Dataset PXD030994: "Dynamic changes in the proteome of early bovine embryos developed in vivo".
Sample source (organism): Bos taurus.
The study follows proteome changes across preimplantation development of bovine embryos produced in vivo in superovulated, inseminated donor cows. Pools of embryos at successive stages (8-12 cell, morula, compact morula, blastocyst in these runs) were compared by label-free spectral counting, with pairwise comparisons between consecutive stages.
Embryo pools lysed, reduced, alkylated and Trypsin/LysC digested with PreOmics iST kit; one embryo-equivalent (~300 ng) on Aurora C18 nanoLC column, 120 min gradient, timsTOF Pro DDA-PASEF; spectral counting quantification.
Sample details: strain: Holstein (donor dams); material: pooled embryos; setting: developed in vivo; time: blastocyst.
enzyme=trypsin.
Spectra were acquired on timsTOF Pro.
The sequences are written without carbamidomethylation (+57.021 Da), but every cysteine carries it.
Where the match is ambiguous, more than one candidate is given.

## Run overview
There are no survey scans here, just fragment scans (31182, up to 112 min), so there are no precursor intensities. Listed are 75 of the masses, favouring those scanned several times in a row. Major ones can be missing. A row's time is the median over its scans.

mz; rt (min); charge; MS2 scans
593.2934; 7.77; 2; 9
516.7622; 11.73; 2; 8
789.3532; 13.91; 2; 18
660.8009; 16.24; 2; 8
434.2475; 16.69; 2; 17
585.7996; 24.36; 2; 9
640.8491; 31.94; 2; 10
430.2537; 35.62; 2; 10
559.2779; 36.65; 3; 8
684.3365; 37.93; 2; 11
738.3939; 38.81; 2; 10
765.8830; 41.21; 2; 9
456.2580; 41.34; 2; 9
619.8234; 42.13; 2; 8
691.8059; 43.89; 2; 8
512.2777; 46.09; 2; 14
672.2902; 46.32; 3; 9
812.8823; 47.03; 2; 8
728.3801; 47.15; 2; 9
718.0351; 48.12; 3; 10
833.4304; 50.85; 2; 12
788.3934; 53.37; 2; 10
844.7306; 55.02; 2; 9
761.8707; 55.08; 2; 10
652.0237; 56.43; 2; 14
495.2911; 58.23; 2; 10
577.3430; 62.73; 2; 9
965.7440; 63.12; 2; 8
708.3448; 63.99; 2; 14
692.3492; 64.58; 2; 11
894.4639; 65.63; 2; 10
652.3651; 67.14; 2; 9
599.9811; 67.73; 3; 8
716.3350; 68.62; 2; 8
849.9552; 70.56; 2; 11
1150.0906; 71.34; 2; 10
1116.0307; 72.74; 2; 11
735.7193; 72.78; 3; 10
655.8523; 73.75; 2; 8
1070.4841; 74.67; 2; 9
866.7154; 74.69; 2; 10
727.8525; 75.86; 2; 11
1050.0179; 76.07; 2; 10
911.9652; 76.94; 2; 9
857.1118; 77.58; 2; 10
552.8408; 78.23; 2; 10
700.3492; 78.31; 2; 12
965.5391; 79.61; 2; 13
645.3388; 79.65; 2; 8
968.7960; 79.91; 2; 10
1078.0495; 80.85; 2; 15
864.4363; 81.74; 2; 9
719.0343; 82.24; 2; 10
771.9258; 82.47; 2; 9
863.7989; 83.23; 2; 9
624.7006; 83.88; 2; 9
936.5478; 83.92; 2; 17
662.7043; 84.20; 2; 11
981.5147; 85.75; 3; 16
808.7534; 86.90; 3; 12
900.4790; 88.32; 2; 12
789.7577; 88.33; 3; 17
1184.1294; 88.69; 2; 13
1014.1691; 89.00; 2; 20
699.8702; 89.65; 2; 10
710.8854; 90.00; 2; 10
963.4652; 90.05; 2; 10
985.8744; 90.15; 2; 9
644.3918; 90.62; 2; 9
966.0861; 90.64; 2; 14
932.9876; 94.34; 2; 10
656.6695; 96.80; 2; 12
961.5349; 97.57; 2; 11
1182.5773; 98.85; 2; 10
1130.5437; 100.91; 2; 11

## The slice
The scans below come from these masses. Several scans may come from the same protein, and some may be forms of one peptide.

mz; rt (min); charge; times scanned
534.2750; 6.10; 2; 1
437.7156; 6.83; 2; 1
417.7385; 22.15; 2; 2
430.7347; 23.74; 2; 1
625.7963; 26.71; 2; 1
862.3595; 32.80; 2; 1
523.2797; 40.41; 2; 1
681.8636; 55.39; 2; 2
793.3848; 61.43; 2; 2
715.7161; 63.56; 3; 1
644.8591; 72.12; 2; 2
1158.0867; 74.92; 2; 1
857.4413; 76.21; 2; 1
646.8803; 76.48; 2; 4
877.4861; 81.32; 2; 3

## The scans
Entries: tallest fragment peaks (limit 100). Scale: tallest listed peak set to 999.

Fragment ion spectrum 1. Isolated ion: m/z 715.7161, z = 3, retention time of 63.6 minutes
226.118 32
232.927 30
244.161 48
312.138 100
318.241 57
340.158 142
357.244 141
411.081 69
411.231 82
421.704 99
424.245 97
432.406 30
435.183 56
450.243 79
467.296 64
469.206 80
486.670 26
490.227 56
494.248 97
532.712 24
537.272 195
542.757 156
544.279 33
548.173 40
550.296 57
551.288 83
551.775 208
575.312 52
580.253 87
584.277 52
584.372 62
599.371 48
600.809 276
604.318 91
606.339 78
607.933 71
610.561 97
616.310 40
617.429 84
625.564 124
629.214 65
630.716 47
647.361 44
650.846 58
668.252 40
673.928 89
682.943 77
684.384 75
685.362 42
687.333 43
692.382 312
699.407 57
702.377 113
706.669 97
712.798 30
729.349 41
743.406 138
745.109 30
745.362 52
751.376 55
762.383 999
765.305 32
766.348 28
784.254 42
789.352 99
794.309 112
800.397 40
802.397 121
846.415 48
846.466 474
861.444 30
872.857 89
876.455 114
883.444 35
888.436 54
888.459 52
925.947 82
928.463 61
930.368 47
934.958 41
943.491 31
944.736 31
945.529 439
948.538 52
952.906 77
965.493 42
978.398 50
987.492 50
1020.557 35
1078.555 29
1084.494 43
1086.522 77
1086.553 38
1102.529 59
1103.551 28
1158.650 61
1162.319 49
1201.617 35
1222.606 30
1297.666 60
Assignment: VVNHSPQPQNVVFDVQIPK (99%)
Protein: Inter-alpha-trypsin inhibitor heavy chain 2 (ITIH2, A0AAA9RW75)
Interpreted peaks:
b7	762.383
y7	846.466
y8	945.529
y12²⁺	692.382
b11²⁺	600.809
b5	537.272
b10-NH3²⁺	542.757
int. PQN	340.158
y3	357.244
b8-NH3²⁺	421.704
b9²⁺	494.248
b4	450.243
y4-H2O	467.296
y5	584.372
y10	1158.650
y6	699.407
int. FDVQ	490.227
b7-NH3	745.362
b9	987.492
y2	244.161
b10-NH3	1084.494
int. PQNVVF	685.362
y17-NH3²⁺	965.493
b6-H2O	616.310
int. PQ	226.118

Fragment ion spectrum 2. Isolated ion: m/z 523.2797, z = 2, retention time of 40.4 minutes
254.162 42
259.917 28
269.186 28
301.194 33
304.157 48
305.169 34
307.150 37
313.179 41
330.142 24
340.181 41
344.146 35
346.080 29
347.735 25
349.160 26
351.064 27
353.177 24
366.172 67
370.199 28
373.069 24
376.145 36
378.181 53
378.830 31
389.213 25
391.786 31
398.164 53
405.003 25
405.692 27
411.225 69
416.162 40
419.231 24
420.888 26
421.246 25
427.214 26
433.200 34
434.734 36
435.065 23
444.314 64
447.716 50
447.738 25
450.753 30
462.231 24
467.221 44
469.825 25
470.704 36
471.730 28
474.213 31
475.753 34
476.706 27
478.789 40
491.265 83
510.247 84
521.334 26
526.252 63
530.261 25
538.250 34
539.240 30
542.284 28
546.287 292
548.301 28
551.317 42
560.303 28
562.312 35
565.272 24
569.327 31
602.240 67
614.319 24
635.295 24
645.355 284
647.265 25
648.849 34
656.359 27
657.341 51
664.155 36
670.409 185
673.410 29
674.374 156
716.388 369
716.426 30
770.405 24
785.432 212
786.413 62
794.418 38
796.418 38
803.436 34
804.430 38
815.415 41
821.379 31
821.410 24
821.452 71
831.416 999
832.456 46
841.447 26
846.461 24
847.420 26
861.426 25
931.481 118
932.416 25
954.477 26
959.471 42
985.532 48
Assignment: TLDAVLEER (99%)
Protein: HEAT repeat-containing protein 1 (HEATR1, F1MDU9)
Interpreted peaks:
y7	831.416
y6	716.388
y4	546.287
y5	645.355
y2	304.157
y3	433.200

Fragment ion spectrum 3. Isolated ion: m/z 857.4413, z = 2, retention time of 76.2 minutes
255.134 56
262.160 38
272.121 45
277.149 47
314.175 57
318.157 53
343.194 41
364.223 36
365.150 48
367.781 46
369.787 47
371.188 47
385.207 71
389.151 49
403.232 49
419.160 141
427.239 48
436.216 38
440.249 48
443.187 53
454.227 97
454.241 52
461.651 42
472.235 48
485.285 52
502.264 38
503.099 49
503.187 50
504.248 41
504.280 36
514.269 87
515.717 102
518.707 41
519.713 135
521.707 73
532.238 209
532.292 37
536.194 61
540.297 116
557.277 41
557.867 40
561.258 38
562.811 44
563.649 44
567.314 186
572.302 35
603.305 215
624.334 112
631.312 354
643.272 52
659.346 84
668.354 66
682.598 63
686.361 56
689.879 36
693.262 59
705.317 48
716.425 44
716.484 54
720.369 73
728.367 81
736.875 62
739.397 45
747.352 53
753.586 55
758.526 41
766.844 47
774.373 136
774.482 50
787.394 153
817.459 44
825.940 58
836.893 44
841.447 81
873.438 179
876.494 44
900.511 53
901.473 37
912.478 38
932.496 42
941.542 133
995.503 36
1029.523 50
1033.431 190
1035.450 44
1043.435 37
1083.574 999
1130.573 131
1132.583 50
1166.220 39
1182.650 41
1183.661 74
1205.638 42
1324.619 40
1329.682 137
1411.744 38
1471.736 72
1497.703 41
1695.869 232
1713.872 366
Assignment: AEALM[Oxidation]VPLVDQLENR (99%)
Protein: HEAT repeat-containing protein 1 (HEATR1, F1MDU9)
Interpreted peaks:
y9	1083.574
p	1713.872
b6	631.312
b5	532.238
b6-CH4SO	567.314
y7	873.438
y11	1329.682
y6	774.373
y4-NH3	514.269
y5	659.346
b7	728.367
b8	841.447
b4	385.207
b3	272.121
a5	504.248
y10	1182.650
Looks chimeric with: ELTQLTELYLYSNK (2+, m/z 857.94): y5 624.334, y6 787.394, y8 1029.523, y9 1130.573

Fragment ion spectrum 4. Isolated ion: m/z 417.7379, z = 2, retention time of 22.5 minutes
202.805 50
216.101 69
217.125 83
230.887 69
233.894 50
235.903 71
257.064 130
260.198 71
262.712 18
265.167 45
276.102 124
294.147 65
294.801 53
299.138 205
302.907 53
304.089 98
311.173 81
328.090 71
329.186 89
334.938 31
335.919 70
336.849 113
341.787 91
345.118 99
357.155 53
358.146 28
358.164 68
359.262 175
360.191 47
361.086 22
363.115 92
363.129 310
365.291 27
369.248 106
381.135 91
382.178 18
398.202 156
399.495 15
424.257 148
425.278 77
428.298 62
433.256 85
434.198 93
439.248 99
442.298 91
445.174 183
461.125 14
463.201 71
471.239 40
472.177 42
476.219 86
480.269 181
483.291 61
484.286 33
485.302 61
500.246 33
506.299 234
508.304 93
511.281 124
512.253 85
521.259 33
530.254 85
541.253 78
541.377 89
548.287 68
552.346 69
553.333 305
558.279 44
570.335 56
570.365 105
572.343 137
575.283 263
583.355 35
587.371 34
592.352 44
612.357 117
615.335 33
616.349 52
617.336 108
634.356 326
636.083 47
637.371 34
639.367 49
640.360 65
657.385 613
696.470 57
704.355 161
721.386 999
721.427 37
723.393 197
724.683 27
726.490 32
Assignment: LSQM[Oxidation]VLK (98%)
Protein: Protein-arginine deiminase (PADI6, A0AAA9TGP5)
Interpreted peaks:
y6	721.386
y5	634.356
int. SQM[Oxidation]	363.129
b5	575.283
y4	506.299
y3	359.262
y6-NH3	704.355
b5-CH4SO	511.281
y5-NH3	617.336
y4-CH4SO	442.298
b3	329.186
b4	476.219
b3-H2O	311.173
y2	260.198
int. M[Oxidation]VL	360.191

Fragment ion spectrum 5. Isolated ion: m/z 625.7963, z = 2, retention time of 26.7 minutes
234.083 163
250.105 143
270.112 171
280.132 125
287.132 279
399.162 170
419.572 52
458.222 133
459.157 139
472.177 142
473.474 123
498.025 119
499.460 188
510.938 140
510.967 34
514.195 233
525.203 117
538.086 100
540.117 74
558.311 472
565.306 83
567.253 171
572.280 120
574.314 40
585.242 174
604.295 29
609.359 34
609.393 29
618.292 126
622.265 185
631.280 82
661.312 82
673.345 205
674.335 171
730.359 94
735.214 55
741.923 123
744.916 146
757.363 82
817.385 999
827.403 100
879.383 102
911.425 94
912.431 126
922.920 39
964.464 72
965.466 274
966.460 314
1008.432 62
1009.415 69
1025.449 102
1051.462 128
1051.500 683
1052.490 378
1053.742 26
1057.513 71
Assignment: AQSFSGDFVHR (99%)
Protein: Transmembrane protein 87A (TMEM87A, A0AAA9TJA9)
Interpreted peaks:
y7	817.385
y9	1051.500
y4	558.311
b3	287.132
y5	673.345
b3-NH3	270.112
y6	730.359
y8	964.464

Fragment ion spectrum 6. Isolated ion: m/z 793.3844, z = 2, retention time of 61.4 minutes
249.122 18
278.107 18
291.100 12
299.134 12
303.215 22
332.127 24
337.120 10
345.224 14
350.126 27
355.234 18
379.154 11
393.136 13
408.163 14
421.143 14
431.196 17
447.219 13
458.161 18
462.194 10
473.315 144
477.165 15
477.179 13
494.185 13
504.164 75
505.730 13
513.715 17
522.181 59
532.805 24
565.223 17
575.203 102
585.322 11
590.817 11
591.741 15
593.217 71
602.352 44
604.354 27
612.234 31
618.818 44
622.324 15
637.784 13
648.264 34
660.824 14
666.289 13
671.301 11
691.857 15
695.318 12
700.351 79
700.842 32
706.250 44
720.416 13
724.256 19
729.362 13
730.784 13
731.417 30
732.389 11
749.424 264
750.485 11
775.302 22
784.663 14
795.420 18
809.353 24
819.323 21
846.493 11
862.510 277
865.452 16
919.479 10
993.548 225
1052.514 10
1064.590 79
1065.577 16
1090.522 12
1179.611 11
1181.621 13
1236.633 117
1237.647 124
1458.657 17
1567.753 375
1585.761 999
Assignment: EGYGDAMLFEGLRK (99%)
Protein: Protein-arginine deiminase (PADI6, A0AAA9TGP5)
Interpreted peaks:
p	1585.761
y7	862.510
y6	749.424
y8	993.548
y4	473.315
y11 13C	1237.647
y11	1236.633
b6-H2O	575.203
y9	1064.590
y12²⁺	700.351
b5-H2O	504.164
b6	593.217
b5	522.181
y11²⁺	618.818
b7-H2O	706.250
y6-H2O	731.417
y2	303.215
b8-H2O	819.323
b7	724.256
a6	565.223
int. DAML	431.196
int. GYGD	393.136
a5	494.185
int. LFEG	447.219
y10	1179.611

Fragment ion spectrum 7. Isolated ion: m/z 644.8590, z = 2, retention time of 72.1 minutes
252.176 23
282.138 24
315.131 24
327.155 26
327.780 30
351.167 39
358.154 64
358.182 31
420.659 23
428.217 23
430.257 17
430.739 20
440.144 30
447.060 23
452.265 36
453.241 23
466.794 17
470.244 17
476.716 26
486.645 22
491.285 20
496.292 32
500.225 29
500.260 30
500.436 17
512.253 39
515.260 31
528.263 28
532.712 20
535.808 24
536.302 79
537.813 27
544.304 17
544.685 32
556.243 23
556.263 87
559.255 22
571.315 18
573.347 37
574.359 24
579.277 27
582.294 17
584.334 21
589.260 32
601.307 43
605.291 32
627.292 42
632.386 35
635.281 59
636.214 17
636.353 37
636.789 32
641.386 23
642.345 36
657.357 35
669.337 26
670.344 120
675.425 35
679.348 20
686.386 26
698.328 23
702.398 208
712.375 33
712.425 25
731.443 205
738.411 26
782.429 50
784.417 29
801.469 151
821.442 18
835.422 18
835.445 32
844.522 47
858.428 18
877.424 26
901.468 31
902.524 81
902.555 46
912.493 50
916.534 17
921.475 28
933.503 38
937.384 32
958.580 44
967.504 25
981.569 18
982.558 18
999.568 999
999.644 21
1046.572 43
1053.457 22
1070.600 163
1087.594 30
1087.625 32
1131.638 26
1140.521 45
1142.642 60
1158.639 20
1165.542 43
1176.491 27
Assignment: FAAPTVEEILAK (90%)
Protein: Tankyrase 1 binding protein 1 (TNKS1BP1, A0A3Q1N4H7)
Interpreted peaks:
y9	999.568
y6	702.398
y10	1070.600
y7	801.469
int. PTVEE	556.263
y8	902.524
p-NH3²⁺	636.353
y10²⁺	535.808
y9-H2O²⁺	491.285
y9-H2O	981.569
y9-NH3	982.558
b5-H2O	470.244

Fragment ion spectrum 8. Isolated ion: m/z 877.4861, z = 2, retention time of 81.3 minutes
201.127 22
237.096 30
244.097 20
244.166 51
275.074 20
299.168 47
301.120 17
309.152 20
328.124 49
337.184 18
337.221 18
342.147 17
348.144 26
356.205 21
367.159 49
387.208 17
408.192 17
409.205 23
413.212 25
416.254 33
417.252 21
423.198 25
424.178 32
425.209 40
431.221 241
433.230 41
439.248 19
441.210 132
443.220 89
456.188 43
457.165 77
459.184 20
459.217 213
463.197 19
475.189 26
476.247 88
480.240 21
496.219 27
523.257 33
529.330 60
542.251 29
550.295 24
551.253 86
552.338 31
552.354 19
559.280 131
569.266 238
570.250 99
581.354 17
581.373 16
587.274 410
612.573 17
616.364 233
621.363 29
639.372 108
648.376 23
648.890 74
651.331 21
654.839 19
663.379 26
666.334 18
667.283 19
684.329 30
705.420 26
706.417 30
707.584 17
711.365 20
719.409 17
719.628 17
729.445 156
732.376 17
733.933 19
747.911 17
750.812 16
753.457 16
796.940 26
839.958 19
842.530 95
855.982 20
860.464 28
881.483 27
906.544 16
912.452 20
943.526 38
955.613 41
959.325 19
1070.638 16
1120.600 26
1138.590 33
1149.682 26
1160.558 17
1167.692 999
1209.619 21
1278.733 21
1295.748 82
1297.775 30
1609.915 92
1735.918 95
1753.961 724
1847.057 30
Assignment: GSSGGIQPDLLISLTAPK (99%)
Protein: NAD(P)H-hydrate epimerase (NAXE, Q6QRN6)
Interpreted peaks:
y11	1167.692
p	1753.961
b7	587.274
a6	431.221
b7-H2O	569.266
y6	616.364
b6	459.217
y7	729.445
b6-H2O	441.210
a7	559.280
y12-H2O²⁺	639.372
b7-NH3	570.250
y8	842.530
y16	1609.915
y12	1295.748
y5	529.330
y2	244.166
b5-H2O	328.124
int. GIQ	299.168
y9	955.613
b12	1138.590
int. PDLLI	552.338
b8	684.329
b12-H2O	1120.600
y11-H2O	1149.682
y16-NH3²⁺	796.940
y12²⁺	648.376
y12-NH3	1278.733
y17-H2O²⁺	839.958
y10	1070.638

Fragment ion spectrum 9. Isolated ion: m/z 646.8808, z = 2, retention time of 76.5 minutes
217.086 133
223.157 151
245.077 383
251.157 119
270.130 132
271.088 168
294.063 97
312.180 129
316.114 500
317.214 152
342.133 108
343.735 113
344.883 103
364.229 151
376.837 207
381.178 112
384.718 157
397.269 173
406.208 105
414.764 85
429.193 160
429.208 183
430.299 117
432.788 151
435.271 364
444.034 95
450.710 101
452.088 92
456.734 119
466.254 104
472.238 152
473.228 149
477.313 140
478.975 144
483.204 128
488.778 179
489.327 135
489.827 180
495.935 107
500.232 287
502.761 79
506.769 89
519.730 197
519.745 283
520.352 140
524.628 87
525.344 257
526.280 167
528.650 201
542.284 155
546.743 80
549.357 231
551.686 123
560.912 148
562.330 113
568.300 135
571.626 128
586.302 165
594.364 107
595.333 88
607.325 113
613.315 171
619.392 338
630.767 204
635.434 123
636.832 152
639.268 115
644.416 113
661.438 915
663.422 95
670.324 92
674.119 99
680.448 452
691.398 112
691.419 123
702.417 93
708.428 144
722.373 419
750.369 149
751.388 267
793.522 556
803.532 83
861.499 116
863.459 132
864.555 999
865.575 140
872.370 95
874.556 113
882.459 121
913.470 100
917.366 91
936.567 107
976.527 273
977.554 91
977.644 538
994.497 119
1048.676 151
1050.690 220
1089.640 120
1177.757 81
Assignment: DEAIALHLILGK (99%)
Protein: HEAT repeat-containing protein 1 (HEATR1, F1MDU9)
Interpreted peaks:
y8	864.555
y7	793.522
y9	977.644
b3	316.114
y6	680.448
b2	245.077
int. IALH	435.271
b5	500.232
b9	976.527
b9²⁺	488.778
y7²⁺	397.269
b6	613.315
b4	429.193
y3	317.214
a5	472.238
int. LHL	364.229
y8²⁺	432.788
y10	1048.676
b7	750.369
int. LHLI	477.313
y9²⁺	489.327
a2	217.086
b8	863.459
b10	1089.640
y4	430.299
y6-NH3	663.422

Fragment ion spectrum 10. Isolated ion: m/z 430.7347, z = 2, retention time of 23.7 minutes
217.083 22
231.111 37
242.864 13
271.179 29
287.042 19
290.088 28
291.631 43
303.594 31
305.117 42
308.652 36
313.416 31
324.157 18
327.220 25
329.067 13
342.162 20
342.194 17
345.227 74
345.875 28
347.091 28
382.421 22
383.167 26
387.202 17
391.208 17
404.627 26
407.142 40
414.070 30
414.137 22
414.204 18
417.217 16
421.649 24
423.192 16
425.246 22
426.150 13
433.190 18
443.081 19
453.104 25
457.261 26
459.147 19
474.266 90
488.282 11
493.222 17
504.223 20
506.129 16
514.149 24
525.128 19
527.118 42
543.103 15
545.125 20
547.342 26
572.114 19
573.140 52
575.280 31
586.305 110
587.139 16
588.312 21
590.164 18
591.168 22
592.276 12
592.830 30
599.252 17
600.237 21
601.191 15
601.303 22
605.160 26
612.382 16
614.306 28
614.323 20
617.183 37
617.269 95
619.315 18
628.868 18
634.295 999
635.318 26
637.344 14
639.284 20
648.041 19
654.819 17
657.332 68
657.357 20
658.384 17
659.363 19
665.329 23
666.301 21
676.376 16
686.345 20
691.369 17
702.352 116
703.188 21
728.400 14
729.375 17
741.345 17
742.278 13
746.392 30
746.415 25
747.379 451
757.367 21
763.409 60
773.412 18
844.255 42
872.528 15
Assignment: ILCEGLR (85%) or LLCEGLR (10%)
These differ only by I and L, which have the same mass.
Protein: NACHT domain-containing protein (LOC100301263, G3N2C1)
Interpreted peaks (first sequence):
y5	634.295
y6	747.379
y5-NH3	617.269
y4	474.266
y3	345.227
y5-H2O²⁺	308.652
y2-NH3	271.179
b6	686.345
b3	387.202
y6-H2O	729.375

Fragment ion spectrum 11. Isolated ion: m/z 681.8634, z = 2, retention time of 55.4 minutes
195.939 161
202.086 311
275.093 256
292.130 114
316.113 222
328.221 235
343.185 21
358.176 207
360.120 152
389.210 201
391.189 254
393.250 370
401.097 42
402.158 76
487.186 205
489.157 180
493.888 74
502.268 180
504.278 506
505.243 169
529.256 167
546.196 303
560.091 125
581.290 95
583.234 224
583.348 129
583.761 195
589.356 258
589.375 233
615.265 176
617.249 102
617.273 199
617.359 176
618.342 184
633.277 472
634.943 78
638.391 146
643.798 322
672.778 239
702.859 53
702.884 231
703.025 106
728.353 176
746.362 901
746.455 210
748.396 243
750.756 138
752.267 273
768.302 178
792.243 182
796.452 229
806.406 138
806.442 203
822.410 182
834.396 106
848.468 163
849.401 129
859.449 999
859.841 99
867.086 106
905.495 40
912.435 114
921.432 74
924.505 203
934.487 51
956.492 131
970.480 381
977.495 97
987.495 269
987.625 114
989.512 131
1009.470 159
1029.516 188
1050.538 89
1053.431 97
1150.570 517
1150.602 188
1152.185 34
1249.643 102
Assignment: LVYQIIEDAGNK (99%)
Protein: DNA-directed RNA polymerase III subunit RPC6 (POLR3F, Q2T9S3)
Interpreted peaks:
y8	859.449
y7	746.362
y10	1150.570
b4	504.278
y6	633.277
y9-NH3	970.480
y9	987.495
int. EDA	316.113
y4	389.210
y6-H2O	615.265
b5	617.359
y7-H2O	728.353
b8-H2O	956.492
y11	1249.643

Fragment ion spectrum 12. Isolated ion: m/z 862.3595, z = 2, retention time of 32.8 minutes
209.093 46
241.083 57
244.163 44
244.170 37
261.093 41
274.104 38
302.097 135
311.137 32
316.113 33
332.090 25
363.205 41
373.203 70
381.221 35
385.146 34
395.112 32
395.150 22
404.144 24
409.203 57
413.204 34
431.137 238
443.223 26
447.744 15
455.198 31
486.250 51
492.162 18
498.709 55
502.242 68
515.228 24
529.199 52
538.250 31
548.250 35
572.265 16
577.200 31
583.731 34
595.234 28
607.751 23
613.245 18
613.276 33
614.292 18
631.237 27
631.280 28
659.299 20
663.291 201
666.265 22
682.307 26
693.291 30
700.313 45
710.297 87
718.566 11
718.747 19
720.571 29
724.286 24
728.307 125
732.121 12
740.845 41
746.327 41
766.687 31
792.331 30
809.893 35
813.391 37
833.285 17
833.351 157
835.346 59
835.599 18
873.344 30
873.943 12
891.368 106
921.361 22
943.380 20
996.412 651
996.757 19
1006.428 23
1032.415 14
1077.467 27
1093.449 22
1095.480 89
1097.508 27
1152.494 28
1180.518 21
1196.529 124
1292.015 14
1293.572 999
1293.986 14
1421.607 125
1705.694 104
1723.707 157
Assignment: DGEEPTVYSDEEEPK (99%)
Protein: Membrane-associated progesterone receptor component 1 (PGRMC1, G5E5M5)
Interpreted peaks:
y11	1293.572
y8	996.412
b4	431.137
int. PTVYSD	663.291
p	1723.707
y7	833.351
b3	302.097
b7	728.307
y10	1196.529
b8	891.368
y9	1095.480
b7-H2O	710.297
y3	373.203
y4	502.242
y8²⁺	498.709
a7	700.313
y2	244.163
y6	746.327
a3	274.104
y9²⁺	548.250
int. GEE	316.113
y5-H2O	613.276
y9-H2O	1077.467
b10	1093.449

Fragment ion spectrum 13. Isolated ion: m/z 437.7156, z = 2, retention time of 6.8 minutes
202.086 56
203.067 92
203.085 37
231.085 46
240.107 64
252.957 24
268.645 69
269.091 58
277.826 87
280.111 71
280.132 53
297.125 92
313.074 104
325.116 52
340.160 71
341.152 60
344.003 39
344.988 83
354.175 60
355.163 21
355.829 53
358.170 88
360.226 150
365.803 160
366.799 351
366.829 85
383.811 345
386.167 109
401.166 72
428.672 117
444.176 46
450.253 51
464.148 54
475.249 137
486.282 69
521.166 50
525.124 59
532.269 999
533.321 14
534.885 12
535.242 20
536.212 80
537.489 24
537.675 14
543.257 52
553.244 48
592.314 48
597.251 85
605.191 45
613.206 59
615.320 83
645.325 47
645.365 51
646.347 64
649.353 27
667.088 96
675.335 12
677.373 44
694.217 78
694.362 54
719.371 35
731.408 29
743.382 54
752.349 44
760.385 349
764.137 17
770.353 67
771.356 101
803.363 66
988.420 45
Assignment: NDLGDGGVK (99%)
Protein: NACHT domain-containing protein (LOC100301263, G3N2C1)
Interpreted peaks:
y6	532.269
y8	760.385
y4	360.226
y5	475.249
int. DLGD	401.166
a2	202.086
y7	645.365

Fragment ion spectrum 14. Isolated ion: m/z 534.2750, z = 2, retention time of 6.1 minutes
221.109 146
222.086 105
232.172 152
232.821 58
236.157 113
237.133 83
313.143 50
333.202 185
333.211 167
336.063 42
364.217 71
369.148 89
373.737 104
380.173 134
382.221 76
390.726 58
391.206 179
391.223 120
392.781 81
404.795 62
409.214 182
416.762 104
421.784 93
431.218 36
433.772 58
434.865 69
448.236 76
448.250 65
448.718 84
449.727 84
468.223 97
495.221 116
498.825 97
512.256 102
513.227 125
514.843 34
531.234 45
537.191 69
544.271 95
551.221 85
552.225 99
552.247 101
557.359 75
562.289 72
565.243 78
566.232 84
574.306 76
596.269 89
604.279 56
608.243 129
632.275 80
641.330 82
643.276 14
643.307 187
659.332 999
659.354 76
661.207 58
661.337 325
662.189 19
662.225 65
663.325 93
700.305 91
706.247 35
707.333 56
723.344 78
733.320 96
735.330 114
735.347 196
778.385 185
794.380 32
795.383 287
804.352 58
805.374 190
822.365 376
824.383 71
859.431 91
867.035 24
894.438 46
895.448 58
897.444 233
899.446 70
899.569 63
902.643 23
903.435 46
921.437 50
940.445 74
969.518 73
Assignment: GLTHPNDSVK (99%)
Protein: 26S proteasome non-ATPase regulatory subunit 5 (PSMD5, Q0P5A6)
Interpreted peaks:
y6	659.332
b8	822.365
y8	897.444
b7	735.347
y7-H2O	778.385
b4	409.214
b4-H2O	391.206
y3	333.211
int. PNDSV	513.227
y5-H2O	544.271
y6-H2O	641.330
y4	448.236
y5	562.289
b8-H2O	804.352
b9	921.437
b9-H2O	903.435
y4-NH3	431.218
a8	794.380

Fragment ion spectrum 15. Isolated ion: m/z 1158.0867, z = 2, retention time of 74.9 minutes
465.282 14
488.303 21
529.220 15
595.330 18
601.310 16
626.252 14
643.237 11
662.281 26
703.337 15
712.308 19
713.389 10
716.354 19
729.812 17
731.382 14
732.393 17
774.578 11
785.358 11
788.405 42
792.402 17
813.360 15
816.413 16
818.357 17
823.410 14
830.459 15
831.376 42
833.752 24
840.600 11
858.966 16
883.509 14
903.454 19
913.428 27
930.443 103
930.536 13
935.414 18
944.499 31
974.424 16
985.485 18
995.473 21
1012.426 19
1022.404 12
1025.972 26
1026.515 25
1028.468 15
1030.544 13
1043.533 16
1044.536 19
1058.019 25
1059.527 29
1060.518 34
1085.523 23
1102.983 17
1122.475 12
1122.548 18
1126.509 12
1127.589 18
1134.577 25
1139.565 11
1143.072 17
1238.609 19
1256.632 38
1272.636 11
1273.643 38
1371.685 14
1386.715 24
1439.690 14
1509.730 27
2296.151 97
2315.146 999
Assignment: VTTEDDGLVLNVDGVGDQEVIK (90%)
Protein: Putative E3 ubiquitin-protein ligase UBR7 (UBR7, A3KMX6)
Interpreted peaks:
p	2315.146
b9	930.443
y7	788.405
b8	831.376
b12	1256.632
y9	944.499
y10	1059.527
b15-H2O	1509.730
y20²⁺	1058.019
y4	488.303
b10 13C	1044.536
b12-H2O	1238.609
b10	1043.533
b8-H2O	813.360
b13	1371.685
y6	731.382
b11-H2O	1139.565
y12	1272.636
y6-H2O	713.389

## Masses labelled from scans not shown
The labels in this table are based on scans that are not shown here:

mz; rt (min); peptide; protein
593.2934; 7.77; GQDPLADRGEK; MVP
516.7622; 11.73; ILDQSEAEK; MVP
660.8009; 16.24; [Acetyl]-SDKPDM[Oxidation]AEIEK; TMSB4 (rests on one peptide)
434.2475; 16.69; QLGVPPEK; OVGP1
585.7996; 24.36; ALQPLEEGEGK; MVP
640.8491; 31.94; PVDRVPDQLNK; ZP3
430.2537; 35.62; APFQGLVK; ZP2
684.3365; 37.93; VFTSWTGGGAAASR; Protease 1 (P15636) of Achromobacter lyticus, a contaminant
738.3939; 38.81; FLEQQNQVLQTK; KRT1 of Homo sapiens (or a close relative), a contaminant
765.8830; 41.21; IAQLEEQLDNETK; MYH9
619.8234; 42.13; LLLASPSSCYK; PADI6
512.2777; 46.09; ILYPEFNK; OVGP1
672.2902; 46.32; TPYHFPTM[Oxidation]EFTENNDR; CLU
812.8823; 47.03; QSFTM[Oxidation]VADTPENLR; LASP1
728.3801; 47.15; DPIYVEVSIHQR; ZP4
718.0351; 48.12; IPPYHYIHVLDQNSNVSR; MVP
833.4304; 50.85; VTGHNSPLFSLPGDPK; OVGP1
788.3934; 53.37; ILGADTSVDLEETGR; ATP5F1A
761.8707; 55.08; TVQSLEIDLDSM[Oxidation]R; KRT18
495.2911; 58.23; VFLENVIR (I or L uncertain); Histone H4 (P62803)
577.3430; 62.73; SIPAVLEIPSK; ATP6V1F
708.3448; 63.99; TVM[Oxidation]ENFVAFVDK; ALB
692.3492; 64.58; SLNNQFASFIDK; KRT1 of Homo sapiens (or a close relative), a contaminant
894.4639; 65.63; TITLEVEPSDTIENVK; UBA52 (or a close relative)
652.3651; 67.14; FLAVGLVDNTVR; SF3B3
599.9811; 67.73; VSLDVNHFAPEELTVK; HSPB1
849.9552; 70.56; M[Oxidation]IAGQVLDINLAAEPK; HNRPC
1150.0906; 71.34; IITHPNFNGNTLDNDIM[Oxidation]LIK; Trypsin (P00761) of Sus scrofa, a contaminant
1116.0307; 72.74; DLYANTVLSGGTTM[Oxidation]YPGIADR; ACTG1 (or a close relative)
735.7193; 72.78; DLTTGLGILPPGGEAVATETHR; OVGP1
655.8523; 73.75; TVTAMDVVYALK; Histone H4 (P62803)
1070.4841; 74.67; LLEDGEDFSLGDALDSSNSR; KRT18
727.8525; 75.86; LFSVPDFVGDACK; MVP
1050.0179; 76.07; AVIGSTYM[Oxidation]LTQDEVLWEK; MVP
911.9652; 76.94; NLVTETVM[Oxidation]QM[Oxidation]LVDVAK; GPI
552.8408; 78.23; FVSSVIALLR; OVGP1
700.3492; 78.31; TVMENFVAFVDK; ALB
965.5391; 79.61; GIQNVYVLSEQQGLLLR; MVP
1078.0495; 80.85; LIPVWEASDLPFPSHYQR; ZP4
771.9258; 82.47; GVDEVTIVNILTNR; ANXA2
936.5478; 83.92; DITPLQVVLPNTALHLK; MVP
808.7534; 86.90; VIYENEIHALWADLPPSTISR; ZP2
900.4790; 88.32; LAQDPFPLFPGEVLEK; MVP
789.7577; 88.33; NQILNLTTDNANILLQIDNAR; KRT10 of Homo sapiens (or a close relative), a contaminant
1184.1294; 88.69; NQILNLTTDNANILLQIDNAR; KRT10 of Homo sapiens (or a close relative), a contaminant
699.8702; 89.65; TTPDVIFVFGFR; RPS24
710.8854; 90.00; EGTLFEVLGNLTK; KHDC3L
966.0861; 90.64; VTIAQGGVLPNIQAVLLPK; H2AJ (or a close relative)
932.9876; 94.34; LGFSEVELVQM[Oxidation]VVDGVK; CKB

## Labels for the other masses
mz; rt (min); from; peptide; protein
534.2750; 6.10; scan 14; GLTHPNDSVK; PSMD5
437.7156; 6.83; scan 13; NDLGDGGVK; NACHT domain-containing protein (G3N2C1)
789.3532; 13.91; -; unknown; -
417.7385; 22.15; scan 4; LSQM[Oxidation]VLK; PADI6
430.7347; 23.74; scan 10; ILCEGLR; NACHT domain-containing protein (G3N2C1)
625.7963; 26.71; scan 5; AQSFSGDFVHR; TMEM87A
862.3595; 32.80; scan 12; DGEEPTVYSDEEEPK; PGRMC1
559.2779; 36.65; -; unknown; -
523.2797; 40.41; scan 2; TLDAVLEER; HEATR1
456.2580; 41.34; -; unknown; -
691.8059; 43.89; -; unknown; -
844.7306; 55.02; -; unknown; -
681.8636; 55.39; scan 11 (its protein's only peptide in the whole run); LVYQIIEDAGNK; POLR3F (rests on one peptide)
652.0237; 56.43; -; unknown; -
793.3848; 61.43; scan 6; EGYGDAMLFEGLRK; PADI6
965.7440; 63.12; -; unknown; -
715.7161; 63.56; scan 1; VVNHSPQPQNVVFDVQIPK; ITIH2
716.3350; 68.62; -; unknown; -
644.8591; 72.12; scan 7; FAAPTVEEILAK; TNKS1BP1
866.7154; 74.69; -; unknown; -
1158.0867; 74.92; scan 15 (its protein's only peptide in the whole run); VTTEDDGLVLNVDGVGDQEVIK; UBR7 (rests on one peptide)
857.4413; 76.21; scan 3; AEALM[Oxidation]VPLVDQLENR; HEATR1
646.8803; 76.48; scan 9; DEAIALHLILGK; HEATR1
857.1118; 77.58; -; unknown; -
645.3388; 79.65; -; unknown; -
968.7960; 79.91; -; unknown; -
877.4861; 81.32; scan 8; GSSGGIQPDLLISLTAPK; NAXE
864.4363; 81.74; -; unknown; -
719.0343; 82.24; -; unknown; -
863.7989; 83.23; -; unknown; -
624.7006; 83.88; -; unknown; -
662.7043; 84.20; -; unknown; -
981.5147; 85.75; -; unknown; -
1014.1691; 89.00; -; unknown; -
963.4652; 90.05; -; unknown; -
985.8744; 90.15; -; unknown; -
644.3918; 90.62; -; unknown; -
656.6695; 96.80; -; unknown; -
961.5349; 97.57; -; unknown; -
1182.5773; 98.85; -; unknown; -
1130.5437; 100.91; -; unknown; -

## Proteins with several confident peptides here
- Scans 2, 3 and 9: 3 peptides of HEAT repeat-containing protein 1 (HEATR1, F1MDU9). These scans cover residues 442-450, 1058-1069 and 2017-2031 of its 2145 residues.
- Scans 4 and 6: 2 peptides of Protein-arginine deiminase (PADI6, A0AAA9TGP5). These scans cover residues 179-185 and 514-527 of its 688 residues.
- Scans 10 and 13: 2 peptides of NACHT domain-containing protein (LOC100301263, G3N2C1). These scans cover residues 756-771 of its 937 residues.